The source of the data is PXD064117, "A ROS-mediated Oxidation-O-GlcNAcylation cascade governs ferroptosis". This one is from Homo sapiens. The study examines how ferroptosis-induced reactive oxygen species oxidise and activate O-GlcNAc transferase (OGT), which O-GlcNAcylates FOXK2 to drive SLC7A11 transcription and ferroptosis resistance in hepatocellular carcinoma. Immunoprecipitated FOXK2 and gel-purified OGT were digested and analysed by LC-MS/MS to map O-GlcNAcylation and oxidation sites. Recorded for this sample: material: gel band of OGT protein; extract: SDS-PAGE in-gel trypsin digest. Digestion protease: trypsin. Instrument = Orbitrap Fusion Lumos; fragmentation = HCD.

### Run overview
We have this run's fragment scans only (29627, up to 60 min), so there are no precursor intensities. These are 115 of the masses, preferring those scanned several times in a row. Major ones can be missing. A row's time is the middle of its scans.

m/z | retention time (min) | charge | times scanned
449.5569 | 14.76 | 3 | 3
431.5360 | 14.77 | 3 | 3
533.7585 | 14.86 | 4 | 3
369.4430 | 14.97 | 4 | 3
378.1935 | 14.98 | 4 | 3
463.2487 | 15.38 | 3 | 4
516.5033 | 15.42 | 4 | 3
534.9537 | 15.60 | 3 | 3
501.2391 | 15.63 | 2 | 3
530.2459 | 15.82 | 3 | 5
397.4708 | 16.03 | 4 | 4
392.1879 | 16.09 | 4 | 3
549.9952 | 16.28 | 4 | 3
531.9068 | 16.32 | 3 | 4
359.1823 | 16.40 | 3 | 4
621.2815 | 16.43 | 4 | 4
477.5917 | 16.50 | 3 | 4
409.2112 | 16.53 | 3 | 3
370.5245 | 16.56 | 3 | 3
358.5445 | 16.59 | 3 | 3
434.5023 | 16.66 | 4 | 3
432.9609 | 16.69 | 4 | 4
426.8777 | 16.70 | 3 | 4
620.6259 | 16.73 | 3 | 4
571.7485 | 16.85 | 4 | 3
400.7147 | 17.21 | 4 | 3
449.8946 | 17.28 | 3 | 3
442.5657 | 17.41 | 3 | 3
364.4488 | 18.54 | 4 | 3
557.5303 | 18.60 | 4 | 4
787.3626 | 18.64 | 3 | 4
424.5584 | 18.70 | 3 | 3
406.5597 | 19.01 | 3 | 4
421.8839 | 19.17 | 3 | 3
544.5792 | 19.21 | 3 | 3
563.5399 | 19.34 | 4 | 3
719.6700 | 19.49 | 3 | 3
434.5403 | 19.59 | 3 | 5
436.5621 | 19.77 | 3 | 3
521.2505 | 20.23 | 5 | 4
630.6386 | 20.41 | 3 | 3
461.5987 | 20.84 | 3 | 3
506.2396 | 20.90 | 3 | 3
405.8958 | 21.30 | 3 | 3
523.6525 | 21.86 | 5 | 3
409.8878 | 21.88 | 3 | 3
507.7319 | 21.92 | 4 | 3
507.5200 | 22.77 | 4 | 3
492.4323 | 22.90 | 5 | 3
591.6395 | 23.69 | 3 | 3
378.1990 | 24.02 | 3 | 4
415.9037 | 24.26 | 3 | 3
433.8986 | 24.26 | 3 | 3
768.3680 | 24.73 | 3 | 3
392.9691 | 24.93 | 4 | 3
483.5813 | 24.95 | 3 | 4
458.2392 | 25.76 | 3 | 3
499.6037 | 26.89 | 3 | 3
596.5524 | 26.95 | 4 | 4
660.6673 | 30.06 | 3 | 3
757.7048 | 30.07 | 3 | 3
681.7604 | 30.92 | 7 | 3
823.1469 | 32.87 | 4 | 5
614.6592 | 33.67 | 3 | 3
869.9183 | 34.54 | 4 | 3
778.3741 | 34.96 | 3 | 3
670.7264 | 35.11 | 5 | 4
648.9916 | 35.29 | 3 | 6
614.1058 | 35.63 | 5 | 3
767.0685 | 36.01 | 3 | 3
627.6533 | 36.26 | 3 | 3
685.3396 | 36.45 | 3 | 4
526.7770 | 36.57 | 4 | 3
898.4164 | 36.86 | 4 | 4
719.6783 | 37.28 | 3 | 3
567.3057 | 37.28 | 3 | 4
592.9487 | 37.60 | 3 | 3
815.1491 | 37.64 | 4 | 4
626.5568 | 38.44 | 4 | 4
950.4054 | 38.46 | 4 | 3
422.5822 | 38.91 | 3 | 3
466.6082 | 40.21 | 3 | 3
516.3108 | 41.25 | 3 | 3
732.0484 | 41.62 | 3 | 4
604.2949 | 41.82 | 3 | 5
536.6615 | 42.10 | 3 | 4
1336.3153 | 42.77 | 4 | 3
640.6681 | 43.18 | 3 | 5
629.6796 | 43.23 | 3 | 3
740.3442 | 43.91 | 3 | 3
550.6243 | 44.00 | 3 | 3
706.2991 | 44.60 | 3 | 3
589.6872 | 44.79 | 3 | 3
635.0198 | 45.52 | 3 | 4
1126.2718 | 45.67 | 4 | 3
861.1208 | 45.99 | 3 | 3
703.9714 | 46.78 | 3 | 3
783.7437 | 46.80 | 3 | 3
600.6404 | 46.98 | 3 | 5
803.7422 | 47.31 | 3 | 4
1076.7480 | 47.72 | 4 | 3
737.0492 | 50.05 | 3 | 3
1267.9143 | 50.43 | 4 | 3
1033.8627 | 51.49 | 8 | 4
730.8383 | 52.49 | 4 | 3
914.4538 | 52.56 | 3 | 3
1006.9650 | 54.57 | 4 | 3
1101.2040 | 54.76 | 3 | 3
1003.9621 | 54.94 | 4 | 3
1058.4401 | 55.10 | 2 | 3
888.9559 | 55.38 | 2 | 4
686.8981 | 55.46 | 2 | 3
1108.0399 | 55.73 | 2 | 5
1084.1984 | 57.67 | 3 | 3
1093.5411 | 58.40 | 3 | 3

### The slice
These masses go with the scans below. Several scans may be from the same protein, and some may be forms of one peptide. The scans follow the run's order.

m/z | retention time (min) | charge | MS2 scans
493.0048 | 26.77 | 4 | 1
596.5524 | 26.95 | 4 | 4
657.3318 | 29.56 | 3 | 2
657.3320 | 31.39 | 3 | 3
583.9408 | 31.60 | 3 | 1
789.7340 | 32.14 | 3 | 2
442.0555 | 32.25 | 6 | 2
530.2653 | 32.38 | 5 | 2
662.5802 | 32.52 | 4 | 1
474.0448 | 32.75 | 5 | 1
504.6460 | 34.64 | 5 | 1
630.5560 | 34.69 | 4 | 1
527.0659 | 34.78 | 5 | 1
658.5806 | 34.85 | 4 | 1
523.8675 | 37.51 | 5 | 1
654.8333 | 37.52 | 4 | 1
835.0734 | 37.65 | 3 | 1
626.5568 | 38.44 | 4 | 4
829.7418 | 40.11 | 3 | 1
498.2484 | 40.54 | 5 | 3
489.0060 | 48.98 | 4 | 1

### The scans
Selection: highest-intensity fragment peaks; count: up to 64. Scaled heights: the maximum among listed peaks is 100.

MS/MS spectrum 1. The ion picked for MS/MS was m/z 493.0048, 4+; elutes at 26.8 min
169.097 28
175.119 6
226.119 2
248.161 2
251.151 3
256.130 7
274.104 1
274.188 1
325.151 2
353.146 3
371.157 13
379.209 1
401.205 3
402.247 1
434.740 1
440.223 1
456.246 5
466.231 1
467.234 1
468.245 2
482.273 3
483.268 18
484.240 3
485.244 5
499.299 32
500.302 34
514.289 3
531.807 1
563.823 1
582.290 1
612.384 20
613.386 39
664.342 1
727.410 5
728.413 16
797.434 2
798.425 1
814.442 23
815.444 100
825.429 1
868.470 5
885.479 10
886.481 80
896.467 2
Marked peaks: 248.161 = y_2 +TK, 468.245 = y_4 +GY, 582.290 = y_5 +N, 251.151 = b_2 +IH, 379.209 = b_3 +Q, 664.342 = b_6 +DGI, 401.205 = b_7^2 +H, 514.289 = b_9^2 +IL, 563.823 = b_10^2 +V
First choice: IHQDGIHILVNM[Oxidation]NGYTK - 0.90
From: UDP-N-acetylglucosamine--peptide N-acetylglucosaminyltransferase 110 kDa subunit (OGT, O15294)

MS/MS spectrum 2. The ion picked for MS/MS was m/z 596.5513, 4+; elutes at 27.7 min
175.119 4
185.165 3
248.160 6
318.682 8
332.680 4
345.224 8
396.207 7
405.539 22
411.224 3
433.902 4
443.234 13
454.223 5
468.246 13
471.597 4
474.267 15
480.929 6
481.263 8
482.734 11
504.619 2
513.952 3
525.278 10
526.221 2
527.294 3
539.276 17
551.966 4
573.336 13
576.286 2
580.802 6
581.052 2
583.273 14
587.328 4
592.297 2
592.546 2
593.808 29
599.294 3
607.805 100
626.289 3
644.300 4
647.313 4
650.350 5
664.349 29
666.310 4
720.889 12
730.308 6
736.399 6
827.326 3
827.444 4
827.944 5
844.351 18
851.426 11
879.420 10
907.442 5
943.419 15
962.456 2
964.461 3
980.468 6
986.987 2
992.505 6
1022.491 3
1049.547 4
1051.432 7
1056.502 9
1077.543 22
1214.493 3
Marked peaks: 248.160 = y_2 +TK, 411.224 = y_3 +Y, 468.246 = y_4 +G, 583.273 = y_5 +N[Deamidated], 730.308 = y_6 +M[Oxidation], 844.351 = y_7 +N, 943.419 = y_8 +V, 1056.502 = y_9 +L, 527.294 = b_5, 664.349 = b_6 +H, 332.680 = b_6^2, 907.442 = b_8 +QD, 454.223 = b_8^2, 964.461 = b_9 +G, 482.734 = b_9^2, 1077.543 = b_10 +I, 539.276 = b_10^2, 607.805 = b_11^2 +H, 405.539 = b_11^3, 443.234 = b_12^3 +I, 720.889 = b_13^2 +L, 480.929 = b_13^3, 513.952 = b_14^3 +V, 827.444 = b_15^2 +N, 551.966 = b_15^3, 986.987 = b_18^2 +M[Oxidation]N[Deamidated]G, 666.310 = y_6-64, 827.326 = y_7-17, 879.420 = y_8-64, 992.505 = y_9-64, 599.294 = b_11-17^2, 1049.547 = a_10, 592.297 = precursor-17^4, 481.263 = b_13^3+i, 592.546 = precursor-17^4+i, 827.944 = b_15^2+i
First choice: AADRIHQDGIHILVNM[Oxidation]N[Deamidated]GYTK - 0.99
From: UDP-N-acetylglucosamine--peptide N-acetylglucosaminyltransferase 110 kDa subunit (OGT, O15294)

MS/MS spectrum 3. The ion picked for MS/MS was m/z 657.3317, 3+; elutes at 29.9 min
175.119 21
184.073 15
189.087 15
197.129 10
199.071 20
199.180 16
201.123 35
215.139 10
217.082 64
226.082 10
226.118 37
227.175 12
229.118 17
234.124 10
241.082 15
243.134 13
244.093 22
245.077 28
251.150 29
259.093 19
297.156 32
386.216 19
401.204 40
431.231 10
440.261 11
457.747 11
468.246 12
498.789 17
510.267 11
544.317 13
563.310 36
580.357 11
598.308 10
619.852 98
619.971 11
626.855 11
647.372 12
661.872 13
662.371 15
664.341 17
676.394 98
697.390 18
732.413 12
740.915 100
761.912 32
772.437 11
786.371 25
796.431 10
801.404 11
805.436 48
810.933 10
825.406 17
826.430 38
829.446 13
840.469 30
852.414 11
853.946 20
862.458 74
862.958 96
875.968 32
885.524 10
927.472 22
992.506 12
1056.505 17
Marked peaks: 468.246 = y_4, 1056.505 = y_9, 251.150 = b_2 +IH, 664.341 = b_6, 801.404 = b_7 +H, 401.204 = b_7^2, 457.747 = b_8^2 +I, 992.506 = y_9-64
First choice: IHQDGIHILVNM[Oxidation]N[Deamidated]GYTK - 0.35
From: UDP-N-acetylglucosamine--peptide N-acetylglucosaminyltransferase 110 kDa subunit (OGT, O15294), if the peptide is right

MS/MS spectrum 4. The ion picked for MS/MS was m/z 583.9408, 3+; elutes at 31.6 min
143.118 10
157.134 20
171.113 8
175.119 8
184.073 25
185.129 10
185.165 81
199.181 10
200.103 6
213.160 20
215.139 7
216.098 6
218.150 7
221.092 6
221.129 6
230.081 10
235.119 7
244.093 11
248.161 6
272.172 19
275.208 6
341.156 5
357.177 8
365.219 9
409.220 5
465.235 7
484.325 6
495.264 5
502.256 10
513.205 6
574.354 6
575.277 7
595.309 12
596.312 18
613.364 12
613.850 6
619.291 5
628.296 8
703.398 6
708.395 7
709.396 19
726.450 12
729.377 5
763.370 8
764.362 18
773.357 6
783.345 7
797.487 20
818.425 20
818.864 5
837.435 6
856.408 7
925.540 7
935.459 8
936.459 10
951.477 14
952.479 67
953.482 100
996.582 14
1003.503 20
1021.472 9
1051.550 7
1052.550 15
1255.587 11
Marked peaks: 341.156 = y_3 +HAN, 513.205 = y_5 +GD, 773.357 = y_7 +FI, 1021.472 = y_9 +TF, 1255.587 = y_11 +PH, 628.296 = y_11^2, 783.345 = y_13^2 +YM[Oxidation], 818.864 = y_14^2 +A, 185.129 = b_2 +LA, 619.291 = y_11-18^2, 157.134 = a_2
First choice: LAYM[Oxidation]PHTFFIGDHAN - 0.85
From: UDP-N-acetylglucosamine--peptide N-acetylglucosaminyltransferase 110 kDa subunit (OGT, O15294)

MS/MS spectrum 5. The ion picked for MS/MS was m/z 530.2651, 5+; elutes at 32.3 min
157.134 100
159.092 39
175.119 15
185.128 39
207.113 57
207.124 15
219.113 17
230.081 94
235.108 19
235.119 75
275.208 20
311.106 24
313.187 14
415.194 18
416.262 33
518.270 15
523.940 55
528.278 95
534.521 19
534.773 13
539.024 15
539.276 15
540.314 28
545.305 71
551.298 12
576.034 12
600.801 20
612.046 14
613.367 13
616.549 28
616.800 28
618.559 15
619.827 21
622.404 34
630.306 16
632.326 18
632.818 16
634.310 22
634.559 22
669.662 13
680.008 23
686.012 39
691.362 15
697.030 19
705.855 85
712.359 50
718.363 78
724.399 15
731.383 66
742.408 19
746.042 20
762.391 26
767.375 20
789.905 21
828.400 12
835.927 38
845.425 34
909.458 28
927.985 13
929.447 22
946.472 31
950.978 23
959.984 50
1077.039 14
Marked peaks: 275.208 = y_2 +KK, 622.404 = y_5 +PHL, 551.298 = y_9^2, 619.827 = y_10^2 +H, 705.855 = y_12^2 +GD, 762.391 = y_13^2 +I, 835.927 = y_14^2 +F, 909.458 = y_15^2 +F, 959.984 = y_16^2 +T, 686.012 = y_17^3 +H, 1077.039 = y_18^2 +P, 718.363 = y_18^3, 767.375 = y_19^3 +M[Oxidation], 185.128 = b_2 +LA, 927.985 = y_16-64^2, 950.978 = y_16-18^2, 528.278 = b_5-64, 157.134 = a_2, 630.306 = int PHTFF
First choice: LAYM[Oxidation]PHTFFIGDHANM[Oxidation]FPHLKK - 0.99
From: UDP-N-acetylglucosamine--peptide N-acetylglucosaminyltransferase 110 kDa subunit (OGT, O15294)

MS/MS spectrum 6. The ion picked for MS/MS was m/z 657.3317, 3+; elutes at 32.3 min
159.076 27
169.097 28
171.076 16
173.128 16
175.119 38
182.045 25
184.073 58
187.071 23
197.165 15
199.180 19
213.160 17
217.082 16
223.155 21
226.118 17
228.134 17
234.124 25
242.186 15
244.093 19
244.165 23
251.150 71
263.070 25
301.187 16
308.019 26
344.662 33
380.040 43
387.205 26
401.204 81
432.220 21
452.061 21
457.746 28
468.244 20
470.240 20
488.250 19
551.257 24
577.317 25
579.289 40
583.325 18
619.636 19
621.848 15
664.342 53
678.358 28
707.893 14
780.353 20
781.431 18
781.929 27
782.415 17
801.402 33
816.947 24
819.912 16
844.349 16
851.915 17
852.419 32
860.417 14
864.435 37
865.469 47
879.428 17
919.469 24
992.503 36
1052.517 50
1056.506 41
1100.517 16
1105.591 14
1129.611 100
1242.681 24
Compared with scan 1, this peptide measures about 0.98 Da heavier. Recurring here: scan 1's b_2, b_6, b_7^2 and y_4.
Marked peaks: 468.244 = y_4, 844.349 = y_7 +NM[Oxidation]N[Deamidated], 1056.506 = y_9 +LV, 860.417 = y_15^2, 619.636 = y_16^3 +H, 251.150 = b_2 +IH, 551.257 = b_5 +QDG, 664.342 = b_6 +I, 801.402 = b_7 +H, 401.204 = b_7^2, 457.746 = b_8^2 +I, 780.353 = y_7-64, 992.503 = y_9-64, 1105.591 = y_10-64, 851.915 = y_15-17^2, 223.155 = a_2, 852.419 = y_15-17^2+i
First choice: IHQDGIHILVNM[Oxidation]N[Deamidated]GYTK - 0.70; else IHQDGIHILVN[Deamidated]M[Oxidation]NGYTK - 0.05
The site of the modification is ambiguous.
From: UDP-N-acetylglucosamine--peptide N-acetylglucosaminyltransferase 110 kDa subunit (OGT, O15294), if the peptide is right

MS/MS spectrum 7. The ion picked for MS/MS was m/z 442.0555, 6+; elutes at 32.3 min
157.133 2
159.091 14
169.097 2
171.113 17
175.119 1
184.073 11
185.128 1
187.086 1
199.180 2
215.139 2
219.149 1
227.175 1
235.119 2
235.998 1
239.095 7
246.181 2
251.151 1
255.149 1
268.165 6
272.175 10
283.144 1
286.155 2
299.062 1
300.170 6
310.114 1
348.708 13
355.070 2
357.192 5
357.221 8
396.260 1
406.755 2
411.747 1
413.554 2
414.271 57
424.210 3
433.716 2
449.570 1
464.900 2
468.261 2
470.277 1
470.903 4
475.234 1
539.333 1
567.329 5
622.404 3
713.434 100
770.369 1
Marked peaks: 622.404 = y_5, 413.554 = y_10^3, 470.903 = y_12^3 +GD, 185.128 = b_2 +LA, 157.133 = a_2
First choice: LAYM[Oxidation]PHTFFIGDHANM[Oxidation]FPHLKK - 0.60
From: UDP-N-acetylglucosamine--peptide N-acetylglucosaminyltransferase 110 kDa subunit (OGT, O15294), if the peptide is right

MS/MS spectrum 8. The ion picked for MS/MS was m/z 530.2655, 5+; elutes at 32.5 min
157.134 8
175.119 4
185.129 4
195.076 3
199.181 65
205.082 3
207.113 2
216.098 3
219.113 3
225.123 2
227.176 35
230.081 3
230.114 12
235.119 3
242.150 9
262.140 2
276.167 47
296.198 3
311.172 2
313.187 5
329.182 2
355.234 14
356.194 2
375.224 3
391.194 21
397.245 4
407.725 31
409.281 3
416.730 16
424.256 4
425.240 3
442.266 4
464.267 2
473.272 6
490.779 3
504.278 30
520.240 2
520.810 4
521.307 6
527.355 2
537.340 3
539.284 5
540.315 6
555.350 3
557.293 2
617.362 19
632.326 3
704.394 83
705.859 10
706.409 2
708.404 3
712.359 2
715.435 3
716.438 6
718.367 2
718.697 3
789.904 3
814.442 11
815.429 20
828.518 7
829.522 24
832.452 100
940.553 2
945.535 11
The same precursor as scan 5 and at about the same time. Recurring here: that scan's b_2, y_12^2 and y_18^3.
Marked peaks: 705.859 = y_12^2, 718.367 = y_18^3, 185.129 = b_2 +LA, 157.134 = a_2, 718.697 = y_18^3+i
First choice: LAYM[Oxidation]PHTFFIGDHANM[Oxidation]FPHLKK - 0.60
From: UDP-N-acetylglucosamine--peptide N-acetylglucosaminyltransferase 110 kDa subunit (OGT, O15294), if the peptide is right

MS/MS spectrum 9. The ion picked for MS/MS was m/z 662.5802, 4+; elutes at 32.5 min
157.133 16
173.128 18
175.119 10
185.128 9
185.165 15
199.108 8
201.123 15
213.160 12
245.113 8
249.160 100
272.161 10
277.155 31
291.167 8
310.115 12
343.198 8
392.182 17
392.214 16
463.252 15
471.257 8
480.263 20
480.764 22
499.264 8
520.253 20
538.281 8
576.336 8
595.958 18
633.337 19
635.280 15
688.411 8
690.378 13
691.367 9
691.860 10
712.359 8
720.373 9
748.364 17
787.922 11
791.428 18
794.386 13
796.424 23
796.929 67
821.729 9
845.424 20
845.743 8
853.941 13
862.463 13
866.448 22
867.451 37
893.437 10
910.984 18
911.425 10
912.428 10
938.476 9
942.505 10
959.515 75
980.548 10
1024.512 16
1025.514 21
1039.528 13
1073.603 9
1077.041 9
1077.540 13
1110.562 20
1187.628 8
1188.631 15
Marked peaks: 1077.041 = y_18^2, 821.729 = y_20^3 +YM[Oxidation], 845.424 = y_21^3 +A, 185.128 = b_2 +LA, 157.133 = a_2, 1077.540 = y_18^2+i
First choice: LAYM[Oxidation]PHTFFIGDHANM[Oxidation]FPHLKK - 0.60
From: UDP-N-acetylglucosamine--peptide N-acetylglucosaminyltransferase 110 kDa subunit (OGT, O15294), if the peptide is right

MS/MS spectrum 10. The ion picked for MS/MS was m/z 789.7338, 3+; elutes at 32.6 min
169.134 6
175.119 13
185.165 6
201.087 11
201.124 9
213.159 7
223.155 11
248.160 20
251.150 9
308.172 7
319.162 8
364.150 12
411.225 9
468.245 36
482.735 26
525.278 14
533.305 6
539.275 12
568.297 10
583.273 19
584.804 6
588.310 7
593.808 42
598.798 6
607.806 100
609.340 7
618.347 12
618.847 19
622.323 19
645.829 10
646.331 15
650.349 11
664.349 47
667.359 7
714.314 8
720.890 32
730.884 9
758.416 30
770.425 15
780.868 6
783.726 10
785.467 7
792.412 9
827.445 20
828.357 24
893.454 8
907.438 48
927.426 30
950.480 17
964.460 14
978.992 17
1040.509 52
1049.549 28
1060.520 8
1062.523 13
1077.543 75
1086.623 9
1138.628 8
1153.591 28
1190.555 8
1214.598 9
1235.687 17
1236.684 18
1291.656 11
Compared with scan 2, this peptide measures about 16.00 Da lighter. Shared peaks include scan 2's b_10^2, b_11^2, b_13^2, b_15^2, y_2, y_3, y_4 and y_5. Moved by the same mass, divided by the ion's charge: that scan's b_18^2 to 978.992, y_6 to 714.314, y_7 to 828.357, y_8 to 927.426, y_9 to 1040.509.
Marked peaks: 248.160 = y_2 +TK, 411.225 = y_3 +Y, 468.245 = y_4 +G, 583.273 = y_5 +N[Deamidated], 714.314 = y_6 +M, 828.357 = y_7 +N, 927.426 = y_8 +V, 1040.509 = y_9 +L, 1153.591 = y_10 +I, 645.829 = y_11^2 +H, 730.884 = y_13^2 +GI, 664.349 = b_6, 792.412 = b_7 +Q, 907.438 = b_8 +D, 964.460 = b_9 +G, 482.735 = b_9^2, 1077.543 = b_10 +I, 539.275 = b_10^2, 1214.598 = b_11 +H, 607.806 = b_11^2, 720.890 = b_13^2 +IL, 770.425 = b_14^2 +V, 827.445 = b_15^2 +N, 950.480 = b_17^2 +MN[Deamidated], 978.992 = b_18^2 +G, 1060.520 = b_19^2 +Y, 568.297 = y_10-18^2, 598.798 = b_11-18^2, 1049.549 = a_10, 783.726 = precursor-18^3, 185.165 = int LV-28, 213.159 = int LV, 223.155 = int IH-28, 251.150 = int IH, 308.172 = int GIH, 646.331 = y_11^2+i
First choice: AADRIHQDGIHILVNMN[Deamidated]GYTK - 0.99
From: UDP-N-acetylglucosamine--peptide N-acetylglucosaminyltransferase 110 kDa subunit (OGT, O15294)

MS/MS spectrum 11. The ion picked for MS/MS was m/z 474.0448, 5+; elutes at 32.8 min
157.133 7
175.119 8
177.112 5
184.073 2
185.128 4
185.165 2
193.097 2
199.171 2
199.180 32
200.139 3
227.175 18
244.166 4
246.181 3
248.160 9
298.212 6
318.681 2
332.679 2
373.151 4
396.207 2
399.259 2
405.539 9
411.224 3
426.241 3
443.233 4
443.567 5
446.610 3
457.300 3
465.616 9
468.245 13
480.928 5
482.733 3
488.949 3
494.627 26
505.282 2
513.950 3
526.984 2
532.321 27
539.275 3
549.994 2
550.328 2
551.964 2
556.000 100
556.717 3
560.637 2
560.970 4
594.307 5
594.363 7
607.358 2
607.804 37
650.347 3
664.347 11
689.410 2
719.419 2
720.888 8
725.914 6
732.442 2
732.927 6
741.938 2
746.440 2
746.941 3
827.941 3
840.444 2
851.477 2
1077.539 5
Relative to scan 10, this peptide measures about 0.99 Da lighter. Recurring here: that scan's b_9^2, b_10, b_10^2, b_11^2, b_13^2, y_2, y_3 and y_4.
Marked peaks: 248.160 = y_2 +TK, 411.224 = y_3 +Y, 468.245 = y_4 +G, 664.347 = b_6, 332.679 = b_6^2, 482.733 = b_9^2 +QDG, 1077.539 = b_10 +I, 539.275 = b_10^2, 607.804 = b_11^2 +H, 405.539 = b_11^3, 443.233 = b_12^3 +I, 720.888 = b_13^2 +L, 480.928 = b_13^3, 513.950 = b_14^3 +V, 551.964 = b_15^3 +N, 443.567 = b_12^3+i
First choice: AADRIHQDGIHILVNMNGYTK - 0.99
From: UDP-N-acetylglucosamine--peptide N-acetylglucosaminyltransferase 110 kDa subunit (OGT, O15294)

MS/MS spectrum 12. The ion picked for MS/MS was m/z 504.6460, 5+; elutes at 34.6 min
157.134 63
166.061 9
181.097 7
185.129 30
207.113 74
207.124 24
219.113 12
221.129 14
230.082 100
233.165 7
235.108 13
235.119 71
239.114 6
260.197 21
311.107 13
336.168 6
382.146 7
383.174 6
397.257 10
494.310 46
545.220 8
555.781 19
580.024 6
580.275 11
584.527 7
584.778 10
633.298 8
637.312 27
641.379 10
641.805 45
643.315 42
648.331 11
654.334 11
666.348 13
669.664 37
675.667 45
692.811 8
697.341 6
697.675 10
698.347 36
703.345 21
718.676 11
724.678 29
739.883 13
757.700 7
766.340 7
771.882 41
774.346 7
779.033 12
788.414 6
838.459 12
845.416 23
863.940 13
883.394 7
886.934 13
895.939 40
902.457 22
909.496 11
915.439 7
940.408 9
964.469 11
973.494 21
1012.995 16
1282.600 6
Against scan 5, this peptide measures about 128.10 Da lighter. Shared peaks include scan 5's b_2. Shifted by that mass, divided by the ion's charge: that scan's y_5 to 494.310 (y_4 here), y_10^2 to 555.781 (y_9^2 here), y_12^2 to 641.805 (y_11^2 here), y_13^2 to 698.347 (y_12^2 here), y_14^2 to 771.882 (y_13^2 here).
Marked peaks: 260.197 = y_2 +LK, 397.257 = y_3 +H, 494.310 = y_4 +P, 641.379 = y_5 +F, 788.414 = y_6 +M[Oxidation], 902.457 = y_7 +N, 973.494 = y_8 +A, 555.781 = y_9^2 +H, 1282.600 = y_11 +GD, 641.805 = y_11^2, 698.347 = y_12^2 +I, 771.882 = y_13^2 +F, 845.416 = y_14^2 +F, 895.939 = y_15^2 +T, 964.469 = y_16^2 +H, 643.315 = y_16^3, 1012.995 = y_17^2 +P, 675.667 = y_17^3, 724.678 = y_18^3 +M[Oxidation], 779.033 = y_19^3 +Y, 185.129 = b_2 +LA, 838.459 = y_7-64, 909.496 = y_8-64, 633.298 = y_11-17^2, 666.348 = y_12-64^2, 739.883 = y_13-64^2, 863.940 = y_15-64^2, 886.934 = y_15-18^2, 157.134 = a_2, 207.113 = int AY-28, 207.124 = int PH-28, 235.108 = int AY, 235.119 = int PH, 239.114 = int HT, 311.107 = int YM[Oxidation], 336.168 = int PHT, 382.146 = int AYM[Oxidation], 545.220 = int YM[Oxidation]PH
First choice: LAYM[Oxidation]PHTFFIGDHANM[Oxidation]FPHLK - 0.99
From: UDP-N-acetylglucosamine--peptide N-acetylglucosaminyltransferase 110 kDa subunit (OGT, O15294)

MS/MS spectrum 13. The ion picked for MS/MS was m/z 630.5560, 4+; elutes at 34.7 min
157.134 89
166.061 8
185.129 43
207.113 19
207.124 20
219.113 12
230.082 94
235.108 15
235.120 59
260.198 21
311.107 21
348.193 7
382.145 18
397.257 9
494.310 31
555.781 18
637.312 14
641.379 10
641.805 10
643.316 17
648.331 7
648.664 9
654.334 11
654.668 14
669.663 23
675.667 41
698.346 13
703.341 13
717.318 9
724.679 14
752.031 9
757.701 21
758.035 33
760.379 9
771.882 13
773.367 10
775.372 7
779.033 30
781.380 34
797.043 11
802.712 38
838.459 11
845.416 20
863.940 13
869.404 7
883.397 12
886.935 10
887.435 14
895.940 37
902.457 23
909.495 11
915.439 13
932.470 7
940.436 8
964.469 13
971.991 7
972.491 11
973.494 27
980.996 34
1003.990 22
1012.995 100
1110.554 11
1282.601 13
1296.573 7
Same neutral mass as scan 12, in a different charge state and at about the same time. Recurring here: that scan's y_14^2, y_15^2, y_16^2, y_16^3, y_17^2, y_17^3, y_18^3 and y_19^3.
Marked peaks: 260.198 = y_2 +LK, 397.257 = y_3 +H, 494.310 = y_4 +P, 641.379 = y_5 +F, 902.457 = y_7 +NM[Oxidation], 973.494 = y_8 +A, 1110.554 = y_9 +H, 555.781 = y_9^2, 1282.601 = y_11 +GD, 641.805 = y_11^2, 698.346 = y_12^2 +I, 771.882 = y_13^2 +F, 845.416 = y_14^2 +F, 895.940 = y_15^2 +T, 964.469 = y_16^2 +H, 643.316 = y_16^3, 1012.995 = y_17^2 +P, 675.667 = y_17^3, 724.679 = y_18^3 +M[Oxidation], 779.033 = y_19^3 +Y, 802.712 = y_20^3 +A, 185.129 = b_2 +LA, 348.193 = b_3 +Y, 838.459 = y_7-64, 909.495 = y_8-64, 863.940 = y_15-64^2, 886.935 = y_15-18^2, 887.435 = y_15-17^2, 932.470 = y_16-64^2, 980.996 = y_17-64^2, 1003.990 = y_17-18^2, 157.134 = a_2, 207.113 = int AY-28, 207.124 = int PH-28, 235.108 = int AY, 235.120 = int PH, 311.107 = int YM[Oxidation], 382.145 = int AYM[Oxidation]
First choice: LAYM[Oxidation]PHTFFIGDHANM[Oxidation]FPHLK - 0.99
From: UDP-N-acetylglucosamine--peptide N-acetylglucosaminyltransferase 110 kDa subunit (OGT, O15294)

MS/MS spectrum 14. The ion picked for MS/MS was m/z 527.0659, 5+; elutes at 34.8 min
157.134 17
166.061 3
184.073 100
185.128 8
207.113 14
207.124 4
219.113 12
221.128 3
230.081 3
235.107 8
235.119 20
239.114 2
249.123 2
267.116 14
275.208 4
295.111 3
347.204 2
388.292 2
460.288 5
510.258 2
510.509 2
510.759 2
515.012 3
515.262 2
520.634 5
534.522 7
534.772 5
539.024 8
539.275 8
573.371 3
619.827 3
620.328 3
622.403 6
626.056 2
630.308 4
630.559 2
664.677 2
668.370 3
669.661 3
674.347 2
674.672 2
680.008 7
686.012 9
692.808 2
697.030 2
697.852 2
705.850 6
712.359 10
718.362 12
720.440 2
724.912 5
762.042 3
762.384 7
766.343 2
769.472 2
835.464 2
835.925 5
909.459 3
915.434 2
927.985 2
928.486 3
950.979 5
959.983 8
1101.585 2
Compared with scan 5, the neutral mass is about 16.00 Da lighter. Recurring here: scan 5's y_5, y_10^2, y_12^2, y_14^2, y_15^2, y_16^2, y_17^3 and y_18^3. Moved by the same mass, divided by the ion's charge: that scan's y_19^3 to 762.042.
Marked peaks: 275.208 = y_2 +KK, 388.292 = y_3 +L, 622.403 = y_5 +PH, 769.472 = y_6 +F, 1101.585 = y_9 +ANM[Oxidation], 619.827 = y_10^2 +H, 705.850 = y_12^2 +GD, 835.925 = y_14^2 +FI, 909.459 = y_15^2 +F, 959.983 = y_16^2 +T, 686.012 = y_17^3 +H, 718.362 = y_18^3 +P, 762.042 = y_19^3 +M, 185.128 = b_2 +LA, 927.985 = y_16-64^2, 950.979 = y_16-18^2, 157.134 = a_2, 620.328 = y_10^2+i, 928.486 = y_16-64^2+i
First choice: LAYMPHTFFIGDHANM[Oxidation]FPHLKK - 0.99
From: UDP-N-acetylglucosamine--peptide N-acetylglucosaminyltransferase 110 kDa subunit (OGT, O15294)
Apparently also in the isolation window: KIEEIKDFLLTAR [z=3] - 347.204 = y_3, 460.288 = y_4, 573.371 = y_5, 720.440 = y_6, 835.464 = y_7

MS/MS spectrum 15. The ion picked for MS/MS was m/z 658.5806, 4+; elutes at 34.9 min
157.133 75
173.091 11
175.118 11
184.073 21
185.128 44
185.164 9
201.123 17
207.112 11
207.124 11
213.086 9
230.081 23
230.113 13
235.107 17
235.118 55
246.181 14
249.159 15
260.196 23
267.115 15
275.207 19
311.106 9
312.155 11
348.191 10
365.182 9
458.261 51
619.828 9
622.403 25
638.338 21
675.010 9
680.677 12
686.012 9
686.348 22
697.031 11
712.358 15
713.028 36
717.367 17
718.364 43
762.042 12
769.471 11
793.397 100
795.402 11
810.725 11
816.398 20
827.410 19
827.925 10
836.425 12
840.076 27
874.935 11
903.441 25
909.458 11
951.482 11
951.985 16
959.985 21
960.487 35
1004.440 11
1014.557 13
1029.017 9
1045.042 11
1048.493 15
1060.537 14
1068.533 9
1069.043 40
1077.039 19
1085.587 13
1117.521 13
The same neutral mass as scan 14, at another charge and at about the same time. A modification may sit on another residue here, which would move the fragments between the two sites. The peaks in common include that scan's b_2, y_2, y_5, y_6 and y_19^3.
Marked peaks: 275.207 = y_2 +KK, 622.403 = y_5 +PHL, 769.471 = y_6 +F, 1014.557 = y_8 +NM, 1085.587 = y_9 +A, 827.925 = y_14^2, 951.985 = y_16^2 +TF, 680.677 = y_17^3 +H, 1069.043 = y_18^2 +P, 713.028 = y_18^3, 762.042 = y_19^3 +M[Oxidation], 816.398 = y_20^3 +Y, 840.076 = y_21^3 +A, 185.128 = b_2 +LA, 348.191 = b_3 +Y, 1060.537 = y_18-17^2, 157.133 = a_2
First choice: LAYM[Oxidation]PHTFFIGDHANMFPHLKK - 0.95
From: UDP-N-acetylglucosamine--peptide N-acetylglucosaminyltransferase 110 kDa subunit (OGT, O15294)

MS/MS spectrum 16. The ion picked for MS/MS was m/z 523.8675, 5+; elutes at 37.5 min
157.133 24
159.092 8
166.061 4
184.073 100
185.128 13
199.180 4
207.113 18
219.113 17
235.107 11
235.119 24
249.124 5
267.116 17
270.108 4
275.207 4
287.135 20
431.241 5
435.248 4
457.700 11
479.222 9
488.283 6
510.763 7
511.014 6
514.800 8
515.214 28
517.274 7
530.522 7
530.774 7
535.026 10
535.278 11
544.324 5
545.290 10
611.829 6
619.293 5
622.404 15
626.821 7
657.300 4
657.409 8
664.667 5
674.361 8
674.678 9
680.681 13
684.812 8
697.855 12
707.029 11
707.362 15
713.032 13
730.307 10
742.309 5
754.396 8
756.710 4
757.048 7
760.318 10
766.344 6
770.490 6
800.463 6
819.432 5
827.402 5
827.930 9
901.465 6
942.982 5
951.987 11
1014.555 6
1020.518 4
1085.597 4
Compared with scan 14, this peptide measures about 15.99 Da lighter. The peaks in common include scan 14's b_2, y_2 and y_5. Shifted by that mass, divided by the ion's charge: scan 14's y_9 to 1085.597, y_10^2 to 611.829, y_12^2 to 697.855, y_14^2 to 827.930, y_15^2 to 901.465.
Marked peaks: 275.207 = y_2 +KK, 622.404 = y_5 +PHL, 1014.555 = y_8 +NMF, 1085.597 = y_9 +A, 611.829 = y_10^2 +H, 697.855 = y_12^2 +GD, 754.396 = y_13^2 +I, 827.930 = y_14^2 +F, 901.465 = y_15^2 +F, 951.987 = y_16^2 +T, 1020.518 = y_17^2 +H, 680.681 = y_17^3, 713.032 = y_18^3 +P, 756.710 = y_19^3 +M, 185.128 = b_2 +LA, 942.982 = y_16-18^2, 157.133 = a_2, 757.048 = y_19^3+i
First choice: LAYMPHTFFIGDHANMFPHLKK - 0.99
From: UDP-N-acetylglucosamine--peptide N-acetylglucosaminyltransferase 110 kDa subunit (OGT, O15294)

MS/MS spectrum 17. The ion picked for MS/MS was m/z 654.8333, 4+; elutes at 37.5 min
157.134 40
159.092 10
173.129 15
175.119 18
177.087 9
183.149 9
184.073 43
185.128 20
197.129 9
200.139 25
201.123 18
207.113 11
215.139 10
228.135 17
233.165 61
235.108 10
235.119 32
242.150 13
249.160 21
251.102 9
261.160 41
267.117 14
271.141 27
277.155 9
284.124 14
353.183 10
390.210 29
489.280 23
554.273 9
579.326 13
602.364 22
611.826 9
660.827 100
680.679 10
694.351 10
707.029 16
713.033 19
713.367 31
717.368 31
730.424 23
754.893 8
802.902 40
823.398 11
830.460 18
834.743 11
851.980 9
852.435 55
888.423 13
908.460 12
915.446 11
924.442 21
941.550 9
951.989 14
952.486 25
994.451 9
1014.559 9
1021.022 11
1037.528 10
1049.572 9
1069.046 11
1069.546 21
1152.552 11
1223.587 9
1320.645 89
Marked peaks: 1014.559 = y_8, 611.826 = y_10^2 +HA, 951.989 = y_16^2, 680.679 = y_17^3 +H, 1069.046 = y_18^2 +P, 713.033 = y_18^3, 834.743 = y_21^3 +AYM, 185.128 = b_2 +LA, 1320.645 = y_11-17, 660.827 = y_11-17^2, 157.134 = a_2, 713.367 = y_18^3+i, 952.486 = y_16^2+i, 1069.546 = y_18^2+i
First choice: LAYMPHTFFIGDHANMFPHLKK via the M+1 peak - 0.30
From: UDP-N-acetylglucosamine--peptide N-acetylglucosaminyltransferase 110 kDa subunit (OGT, O15294), if the peptide is right

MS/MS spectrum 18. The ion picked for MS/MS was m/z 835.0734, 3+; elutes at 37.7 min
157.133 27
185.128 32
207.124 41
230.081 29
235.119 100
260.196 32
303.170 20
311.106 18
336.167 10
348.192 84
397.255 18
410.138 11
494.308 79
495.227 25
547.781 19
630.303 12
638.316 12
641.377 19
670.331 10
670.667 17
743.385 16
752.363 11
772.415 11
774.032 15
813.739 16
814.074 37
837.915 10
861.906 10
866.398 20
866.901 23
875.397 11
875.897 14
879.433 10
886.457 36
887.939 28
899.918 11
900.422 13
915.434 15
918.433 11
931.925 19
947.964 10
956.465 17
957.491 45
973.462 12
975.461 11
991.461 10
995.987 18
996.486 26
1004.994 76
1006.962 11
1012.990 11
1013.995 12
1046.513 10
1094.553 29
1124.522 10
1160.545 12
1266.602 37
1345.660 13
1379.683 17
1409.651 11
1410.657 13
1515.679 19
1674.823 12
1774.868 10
Against scan 12, the neutral mass is about 16.00 Da lighter. The peaks in common include that scan's b_2, y_2, y_3, y_4 and y_5. Moved by the same mass, divided by the ion's charge: that scan's y_6 to 772.415, y_7 to 886.457, y_8 to 957.491, y_9^2 to 547.781, y_11 to 1266.602.
Marked peaks: 260.196 = y_2 +LK, 397.255 = y_3 +H, 494.308 = y_4 +P, 641.377 = y_5 +F, 772.415 = y_6 +M, 886.457 = y_7 +N, 957.491 = y_8 +A, 1094.553 = y_9 +H, 547.781 = y_9^2, 1266.602 = y_11 +GD, 1379.683 = y_12 +I, 1774.868 = y_15 +TFF, 887.939 = y_15^2, 956.465 = y_16^2 +H, 1004.994 = y_17^2 +P, 185.128 = b_2 +LA, 348.192 = b_3 +Y, 495.227 = b_4 +M[Oxidation], 1124.522 = b_9, 1409.651 = b_12 +IGD, 866.398 = b_15^2 +HAN, 931.925 = b_16^2 +M, 879.433 = y_15-17^2, 995.987 = y_17-18^2, 996.486 = y_17-17^2, 1345.660 = b_12-64, 157.133 = a_2, 813.739 = precursor-64^3, 207.124 = int PH-28, 235.119 = int PH, 311.106 = int YM[Oxidation], 336.167 = int PHT, 630.303 = int PHTFF, 743.385 = int PHTFFI, 814.074 = precursor-64^3+i, 866.901 = b_15^2+i, 1410.657 = b_12+i
First choice: LAYM[Oxidation]PHTFFIGDHANMFPHLK - 0.99
From: UDP-N-acetylglucosamine--peptide N-acetylglucosaminyltransferase 110 kDa subunit (OGT, O15294)

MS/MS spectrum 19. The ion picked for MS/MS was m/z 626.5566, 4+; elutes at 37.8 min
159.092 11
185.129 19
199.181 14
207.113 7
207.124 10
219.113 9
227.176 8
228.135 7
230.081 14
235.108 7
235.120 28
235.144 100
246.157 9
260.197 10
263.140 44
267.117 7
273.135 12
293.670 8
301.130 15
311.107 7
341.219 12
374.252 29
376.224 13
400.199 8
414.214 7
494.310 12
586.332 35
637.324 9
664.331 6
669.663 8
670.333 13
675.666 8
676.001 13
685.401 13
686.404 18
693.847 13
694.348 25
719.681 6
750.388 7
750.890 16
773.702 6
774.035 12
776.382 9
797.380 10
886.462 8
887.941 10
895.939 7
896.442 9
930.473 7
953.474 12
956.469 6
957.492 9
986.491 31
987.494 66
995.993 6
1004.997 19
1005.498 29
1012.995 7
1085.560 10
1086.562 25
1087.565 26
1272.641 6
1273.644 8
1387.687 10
The same neutral mass as scan 18, at another charge and at about the same time. Shared peaks include that scan's b_2, y_2, y_4, y_7, y_8, y_15^2, y_16^2 and y_17^2.
Marked peaks: 260.197 = y_2 +LK, 494.310 = y_4 +PH, 886.462 = y_7 +NMF, 957.492 = y_8 +A, 887.941 = y_15^2, 956.469 = y_16^2 +H, 1004.997 = y_17^2 +P, 670.333 = y_17^3, 773.702 = y_19^3 +YM[Oxidation], 797.380 = y_20^3 +A, 185.129 = b_2 +LA, 995.993 = y_17-18^2, 774.035 = y_19^3+i, 1005.498 = y_17^2+i
First choice: LAYM[Oxidation]PHTFFIGDHANMFPHLK - 0.90
From: UDP-N-acetylglucosamine--peptide N-acetylglucosaminyltransferase 110 kDa subunit (OGT, O15294)

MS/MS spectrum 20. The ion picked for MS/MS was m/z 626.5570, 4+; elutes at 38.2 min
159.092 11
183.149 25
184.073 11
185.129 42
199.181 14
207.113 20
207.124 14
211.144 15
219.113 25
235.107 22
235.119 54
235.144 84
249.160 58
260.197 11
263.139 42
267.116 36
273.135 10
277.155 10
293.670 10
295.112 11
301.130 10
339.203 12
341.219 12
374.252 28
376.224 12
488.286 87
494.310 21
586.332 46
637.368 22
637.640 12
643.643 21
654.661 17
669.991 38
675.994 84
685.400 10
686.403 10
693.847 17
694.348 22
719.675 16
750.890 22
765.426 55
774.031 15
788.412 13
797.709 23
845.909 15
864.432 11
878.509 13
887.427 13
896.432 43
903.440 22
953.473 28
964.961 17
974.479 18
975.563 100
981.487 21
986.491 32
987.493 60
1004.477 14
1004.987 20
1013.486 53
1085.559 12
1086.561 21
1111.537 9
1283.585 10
Same neutral mass as scan 18, at another charge. A modification may sit on another residue here, which would move the fragments between the two sites. The peaks in common include scan 18's b_2, y_2 and y_4.
Marked peaks: 260.197 = y_2 +LK, 494.310 = y_4 +PH, 788.412 = y_6 +M[Oxidation]F, 185.129 = b_2 +LA, 887.427 = y_15-17^2, 1004.477 = y_17-17^2, 1004.987 = y_17-17^2+i
First choice: LAYMPHTFFIGDHANM[Oxidation]FPHLK - 0.50; else LAYM[Oxidation]PHTFFIGDHANMFPHLK - 0.10
The site of the modification is ambiguous.
From: UDP-N-acetylglucosamine--peptide N-acetylglucosaminyltransferase 110 kDa subunit (OGT, O15294), if the peptide is right

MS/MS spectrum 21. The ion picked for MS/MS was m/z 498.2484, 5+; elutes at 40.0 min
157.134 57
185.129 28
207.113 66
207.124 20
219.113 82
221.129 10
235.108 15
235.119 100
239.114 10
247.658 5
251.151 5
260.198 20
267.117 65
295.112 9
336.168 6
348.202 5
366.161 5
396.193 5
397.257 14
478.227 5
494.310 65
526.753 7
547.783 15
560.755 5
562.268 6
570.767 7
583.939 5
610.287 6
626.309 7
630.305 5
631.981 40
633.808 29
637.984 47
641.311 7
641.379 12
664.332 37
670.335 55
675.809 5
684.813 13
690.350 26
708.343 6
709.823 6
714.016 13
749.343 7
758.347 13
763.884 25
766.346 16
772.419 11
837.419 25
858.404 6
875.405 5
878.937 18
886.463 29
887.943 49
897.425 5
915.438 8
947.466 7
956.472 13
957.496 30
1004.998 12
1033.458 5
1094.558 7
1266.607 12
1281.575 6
Against scan 19, this peptide measures about 15.99 Da lighter. Recurring here: scan 19's y_2, y_4, y_7, y_8, y_15^2, y_16^2, y_17^2 and y_17^3.
Marked peaks: 260.198 = y_2 +LK, 397.257 = y_3 +H, 494.310 = y_4 +P, 247.658 = y_4^2, 641.379 = y_5 +F, 772.419 = y_6 +M, 886.463 = y_7 +N, 957.496 = y_8 +A, 1094.558 = y_9 +H, 547.783 = y_9^2, 1266.607 = y_11 +GD, 633.808 = y_11^2, 690.350 = y_12^2 +I, 763.884 = y_13^2 +F, 837.419 = y_14^2 +F, 887.943 = y_15^2 +T, 956.472 = y_16^2 +H, 637.984 = y_16^3, 1004.998 = y_17^2 +P, 670.335 = y_17^3, 714.016 = y_18^3 +M, 185.129 = b_2 +LA, 858.404 = b_15^2, 878.937 = y_15-18^2, 947.466 = y_16-18^2, 157.134 = a_2, 207.113 = int AY-28, 207.124 = int PH-28, 235.108 = int AY, 235.119 = int PH, 239.114 = int HT, 251.151 = int HL, 267.117 = int YM-28, 295.112 = int YM, 336.168 = int PHT, 348.202 = int PHL, 366.161 = int MPH, 396.193 = int TFF, 630.305 = int PHTFF
First choice: LAYMPHTFFIGDHANMFPHLK - 0.99
From: UDP-N-acetylglucosamine--peptide N-acetylglucosaminyltransferase 110 kDa subunit (OGT, O15294)

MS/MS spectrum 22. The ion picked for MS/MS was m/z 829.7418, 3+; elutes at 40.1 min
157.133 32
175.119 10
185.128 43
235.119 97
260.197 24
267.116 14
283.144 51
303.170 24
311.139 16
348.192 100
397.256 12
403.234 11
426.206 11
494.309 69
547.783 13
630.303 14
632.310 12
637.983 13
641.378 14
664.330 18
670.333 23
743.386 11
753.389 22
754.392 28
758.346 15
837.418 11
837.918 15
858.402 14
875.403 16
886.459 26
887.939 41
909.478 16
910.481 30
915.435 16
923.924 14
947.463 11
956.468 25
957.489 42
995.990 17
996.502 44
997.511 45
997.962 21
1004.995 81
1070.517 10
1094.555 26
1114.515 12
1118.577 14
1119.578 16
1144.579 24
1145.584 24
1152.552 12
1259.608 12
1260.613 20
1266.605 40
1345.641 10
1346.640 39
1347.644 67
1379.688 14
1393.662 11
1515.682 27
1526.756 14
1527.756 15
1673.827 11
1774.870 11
The same neutral mass as scan 21, in a different charge state and at about the same time. Recurring here: scan 21's y_8, y_9, y_9^2, y_11, y_14^2, y_15^2, y_16^2 and y_17^2.
Marked peaks: 260.197 = y_2 +LK, 397.256 = y_3 +H, 494.309 = y_4 +P, 641.378 = y_5 +F, 886.459 = y_7 +NM, 957.489 = y_8 +A, 1094.555 = y_9 +H, 547.783 = y_9^2, 1266.605 = y_11 +GD, 1379.688 = y_12 +I, 1526.756 = y_13 +F, 1673.827 = y_14 +F, 837.418 = y_14^2, 1774.870 = y_15 +T, 887.939 = y_15^2, 956.468 = y_16^2 +H, 1004.995 = y_17^2 +P, 1070.517 = y_18^2 +M, 185.128 = b_2 +LA, 348.192 = b_3 +Y, 1393.662 = b_12, 858.402 = b_15^2 +HAN, 923.924 = b_16^2 +M, 1114.515 = b_19^2 +FPH, 947.463 = y_16-18^2, 995.990 = y_17-18^2, 1260.613 = b_11-18, 157.133 = a_2, 235.119 = int PH, 630.303 = int PHTFF, 743.386 = int PHTFFI, 837.918 = y_14^2+i, 1527.756 = y_13+i
First choice: LAYMPHTFFIGDHANMFPHLK - 0.99
From: UDP-N-acetylglucosamine--peptide N-acetylglucosaminyltransferase 110 kDa subunit (OGT, O15294)

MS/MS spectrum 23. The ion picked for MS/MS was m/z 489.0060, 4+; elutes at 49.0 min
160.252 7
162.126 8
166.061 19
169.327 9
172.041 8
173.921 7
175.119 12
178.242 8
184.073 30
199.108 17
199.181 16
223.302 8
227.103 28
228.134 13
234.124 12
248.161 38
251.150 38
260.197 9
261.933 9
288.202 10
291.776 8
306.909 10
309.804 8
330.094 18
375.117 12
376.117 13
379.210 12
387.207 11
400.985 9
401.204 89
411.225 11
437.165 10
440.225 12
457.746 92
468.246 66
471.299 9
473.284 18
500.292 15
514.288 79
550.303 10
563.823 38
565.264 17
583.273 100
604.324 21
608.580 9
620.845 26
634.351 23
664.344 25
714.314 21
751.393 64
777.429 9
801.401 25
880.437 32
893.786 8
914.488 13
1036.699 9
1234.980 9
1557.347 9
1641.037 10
Relative to scan 1, the neutral mass is about 16.00 Da lighter. Recurring here: that scan's b_2, b_3, b_6, b_7^2, b_9^2, b_10^2, y_2 and y_4.
Marked peaks: 248.161 = y_2 +TK, 411.225 = y_3 +Y, 468.246 = y_4 +G, 251.150 = b_2 +IH, 379.210 = b_3 +Q, 664.344 = b_6 +DGI, 801.401 = b_7 +H, 401.204 = b_7^2, 914.488 = b_8 +I, 457.746 = b_8^2, 514.288 = b_9^2 +L, 563.823 = b_10^2 +V, 620.845 = b_11^2 +N, 565.264 = y_5-17
First choice: IHQDGIHILVNMNGYTK - 0.99
From: UDP-N-acetylglucosamine--peptide N-acetylglucosaminyltransferase 110 kDa subunit (OGT, O15294)

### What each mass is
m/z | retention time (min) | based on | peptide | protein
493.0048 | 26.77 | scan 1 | IHQDGIHILVNM[Oxidation]NGYTK | OGT
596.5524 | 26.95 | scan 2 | AADRIHQDGIHILVNM[Oxidation]N[Deamidated]GYTK | OGT
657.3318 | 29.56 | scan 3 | IHQDGIHILVNM[Oxidation]N[Deamidated]GYTK (only a guess) | OGT, if the peptide is right
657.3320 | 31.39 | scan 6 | IHQDGIHILVNM[Oxidation]N[Deamidated]GYTK (uncertain) | OGT, if the peptide is right
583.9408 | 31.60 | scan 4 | LAYM[Oxidation]PHTFFIGDHAN | OGT
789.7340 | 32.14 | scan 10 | AADRIHQDGIHILVNMN[Deamidated]GYTK | OGT
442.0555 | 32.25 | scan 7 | LAYM[Oxidation]PHTFFIGDHANM[Oxidation]FPHLKK (uncertain) | OGT, if the peptide is right
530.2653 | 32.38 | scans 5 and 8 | LAYM[Oxidation]PHTFFIGDHANM[Oxidation]FPHLKK | OGT
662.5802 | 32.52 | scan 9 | LAYM[Oxidation]PHTFFIGDHANM[Oxidation]FPHLKK (uncertain) | OGT, if the peptide is right
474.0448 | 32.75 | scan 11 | AADRIHQDGIHILVNMNGYTK | OGT
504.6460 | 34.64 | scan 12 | LAYM[Oxidation]PHTFFIGDHANM[Oxidation]FPHLK | OGT
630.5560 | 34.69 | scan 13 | LAYM[Oxidation]PHTFFIGDHANM[Oxidation]FPHLK | OGT
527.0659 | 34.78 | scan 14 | LAYMPHTFFIGDHANM[Oxidation]FPHLKK | OGT
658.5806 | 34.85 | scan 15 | LAYM[Oxidation]PHTFFIGDHANMFPHLKK | OGT
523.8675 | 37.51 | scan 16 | LAYMPHTFFIGDHANMFPHLKK | OGT
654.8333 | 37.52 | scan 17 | LAYMPHTFFIGDHANMFPHLKK via the M+1 peak (only a guess) | OGT, if the peptide is right
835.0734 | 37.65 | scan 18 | LAYM[Oxidation]PHTFFIGDHANMFPHLK | OGT
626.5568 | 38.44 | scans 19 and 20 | LAYM[Oxidation]PHTFFIGDHANMFPHLK | OGT
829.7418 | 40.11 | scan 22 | LAYMPHTFFIGDHANMFPHLK | OGT
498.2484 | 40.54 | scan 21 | LAYMPHTFFIGDHANMFPHLK | OGT
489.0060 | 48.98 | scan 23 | IHQDGIHILVNMNGYTK | OGT

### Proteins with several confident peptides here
- Scans 1, 2, 4, 5, 10, 11, 12, 13, 14, 15, 16, 18, 19, 21, 22 and 23: 5 peptides of UDP-N-acetylglucosamine--peptide N-acetylglucosaminyltransferase 110 kDa subunit (OGT, O15294). These scans cover residues 624-644 and 696-717 of its 1046 residues. Scans 3, 6, 7, 8, 9, 17 and 20 may belong here too.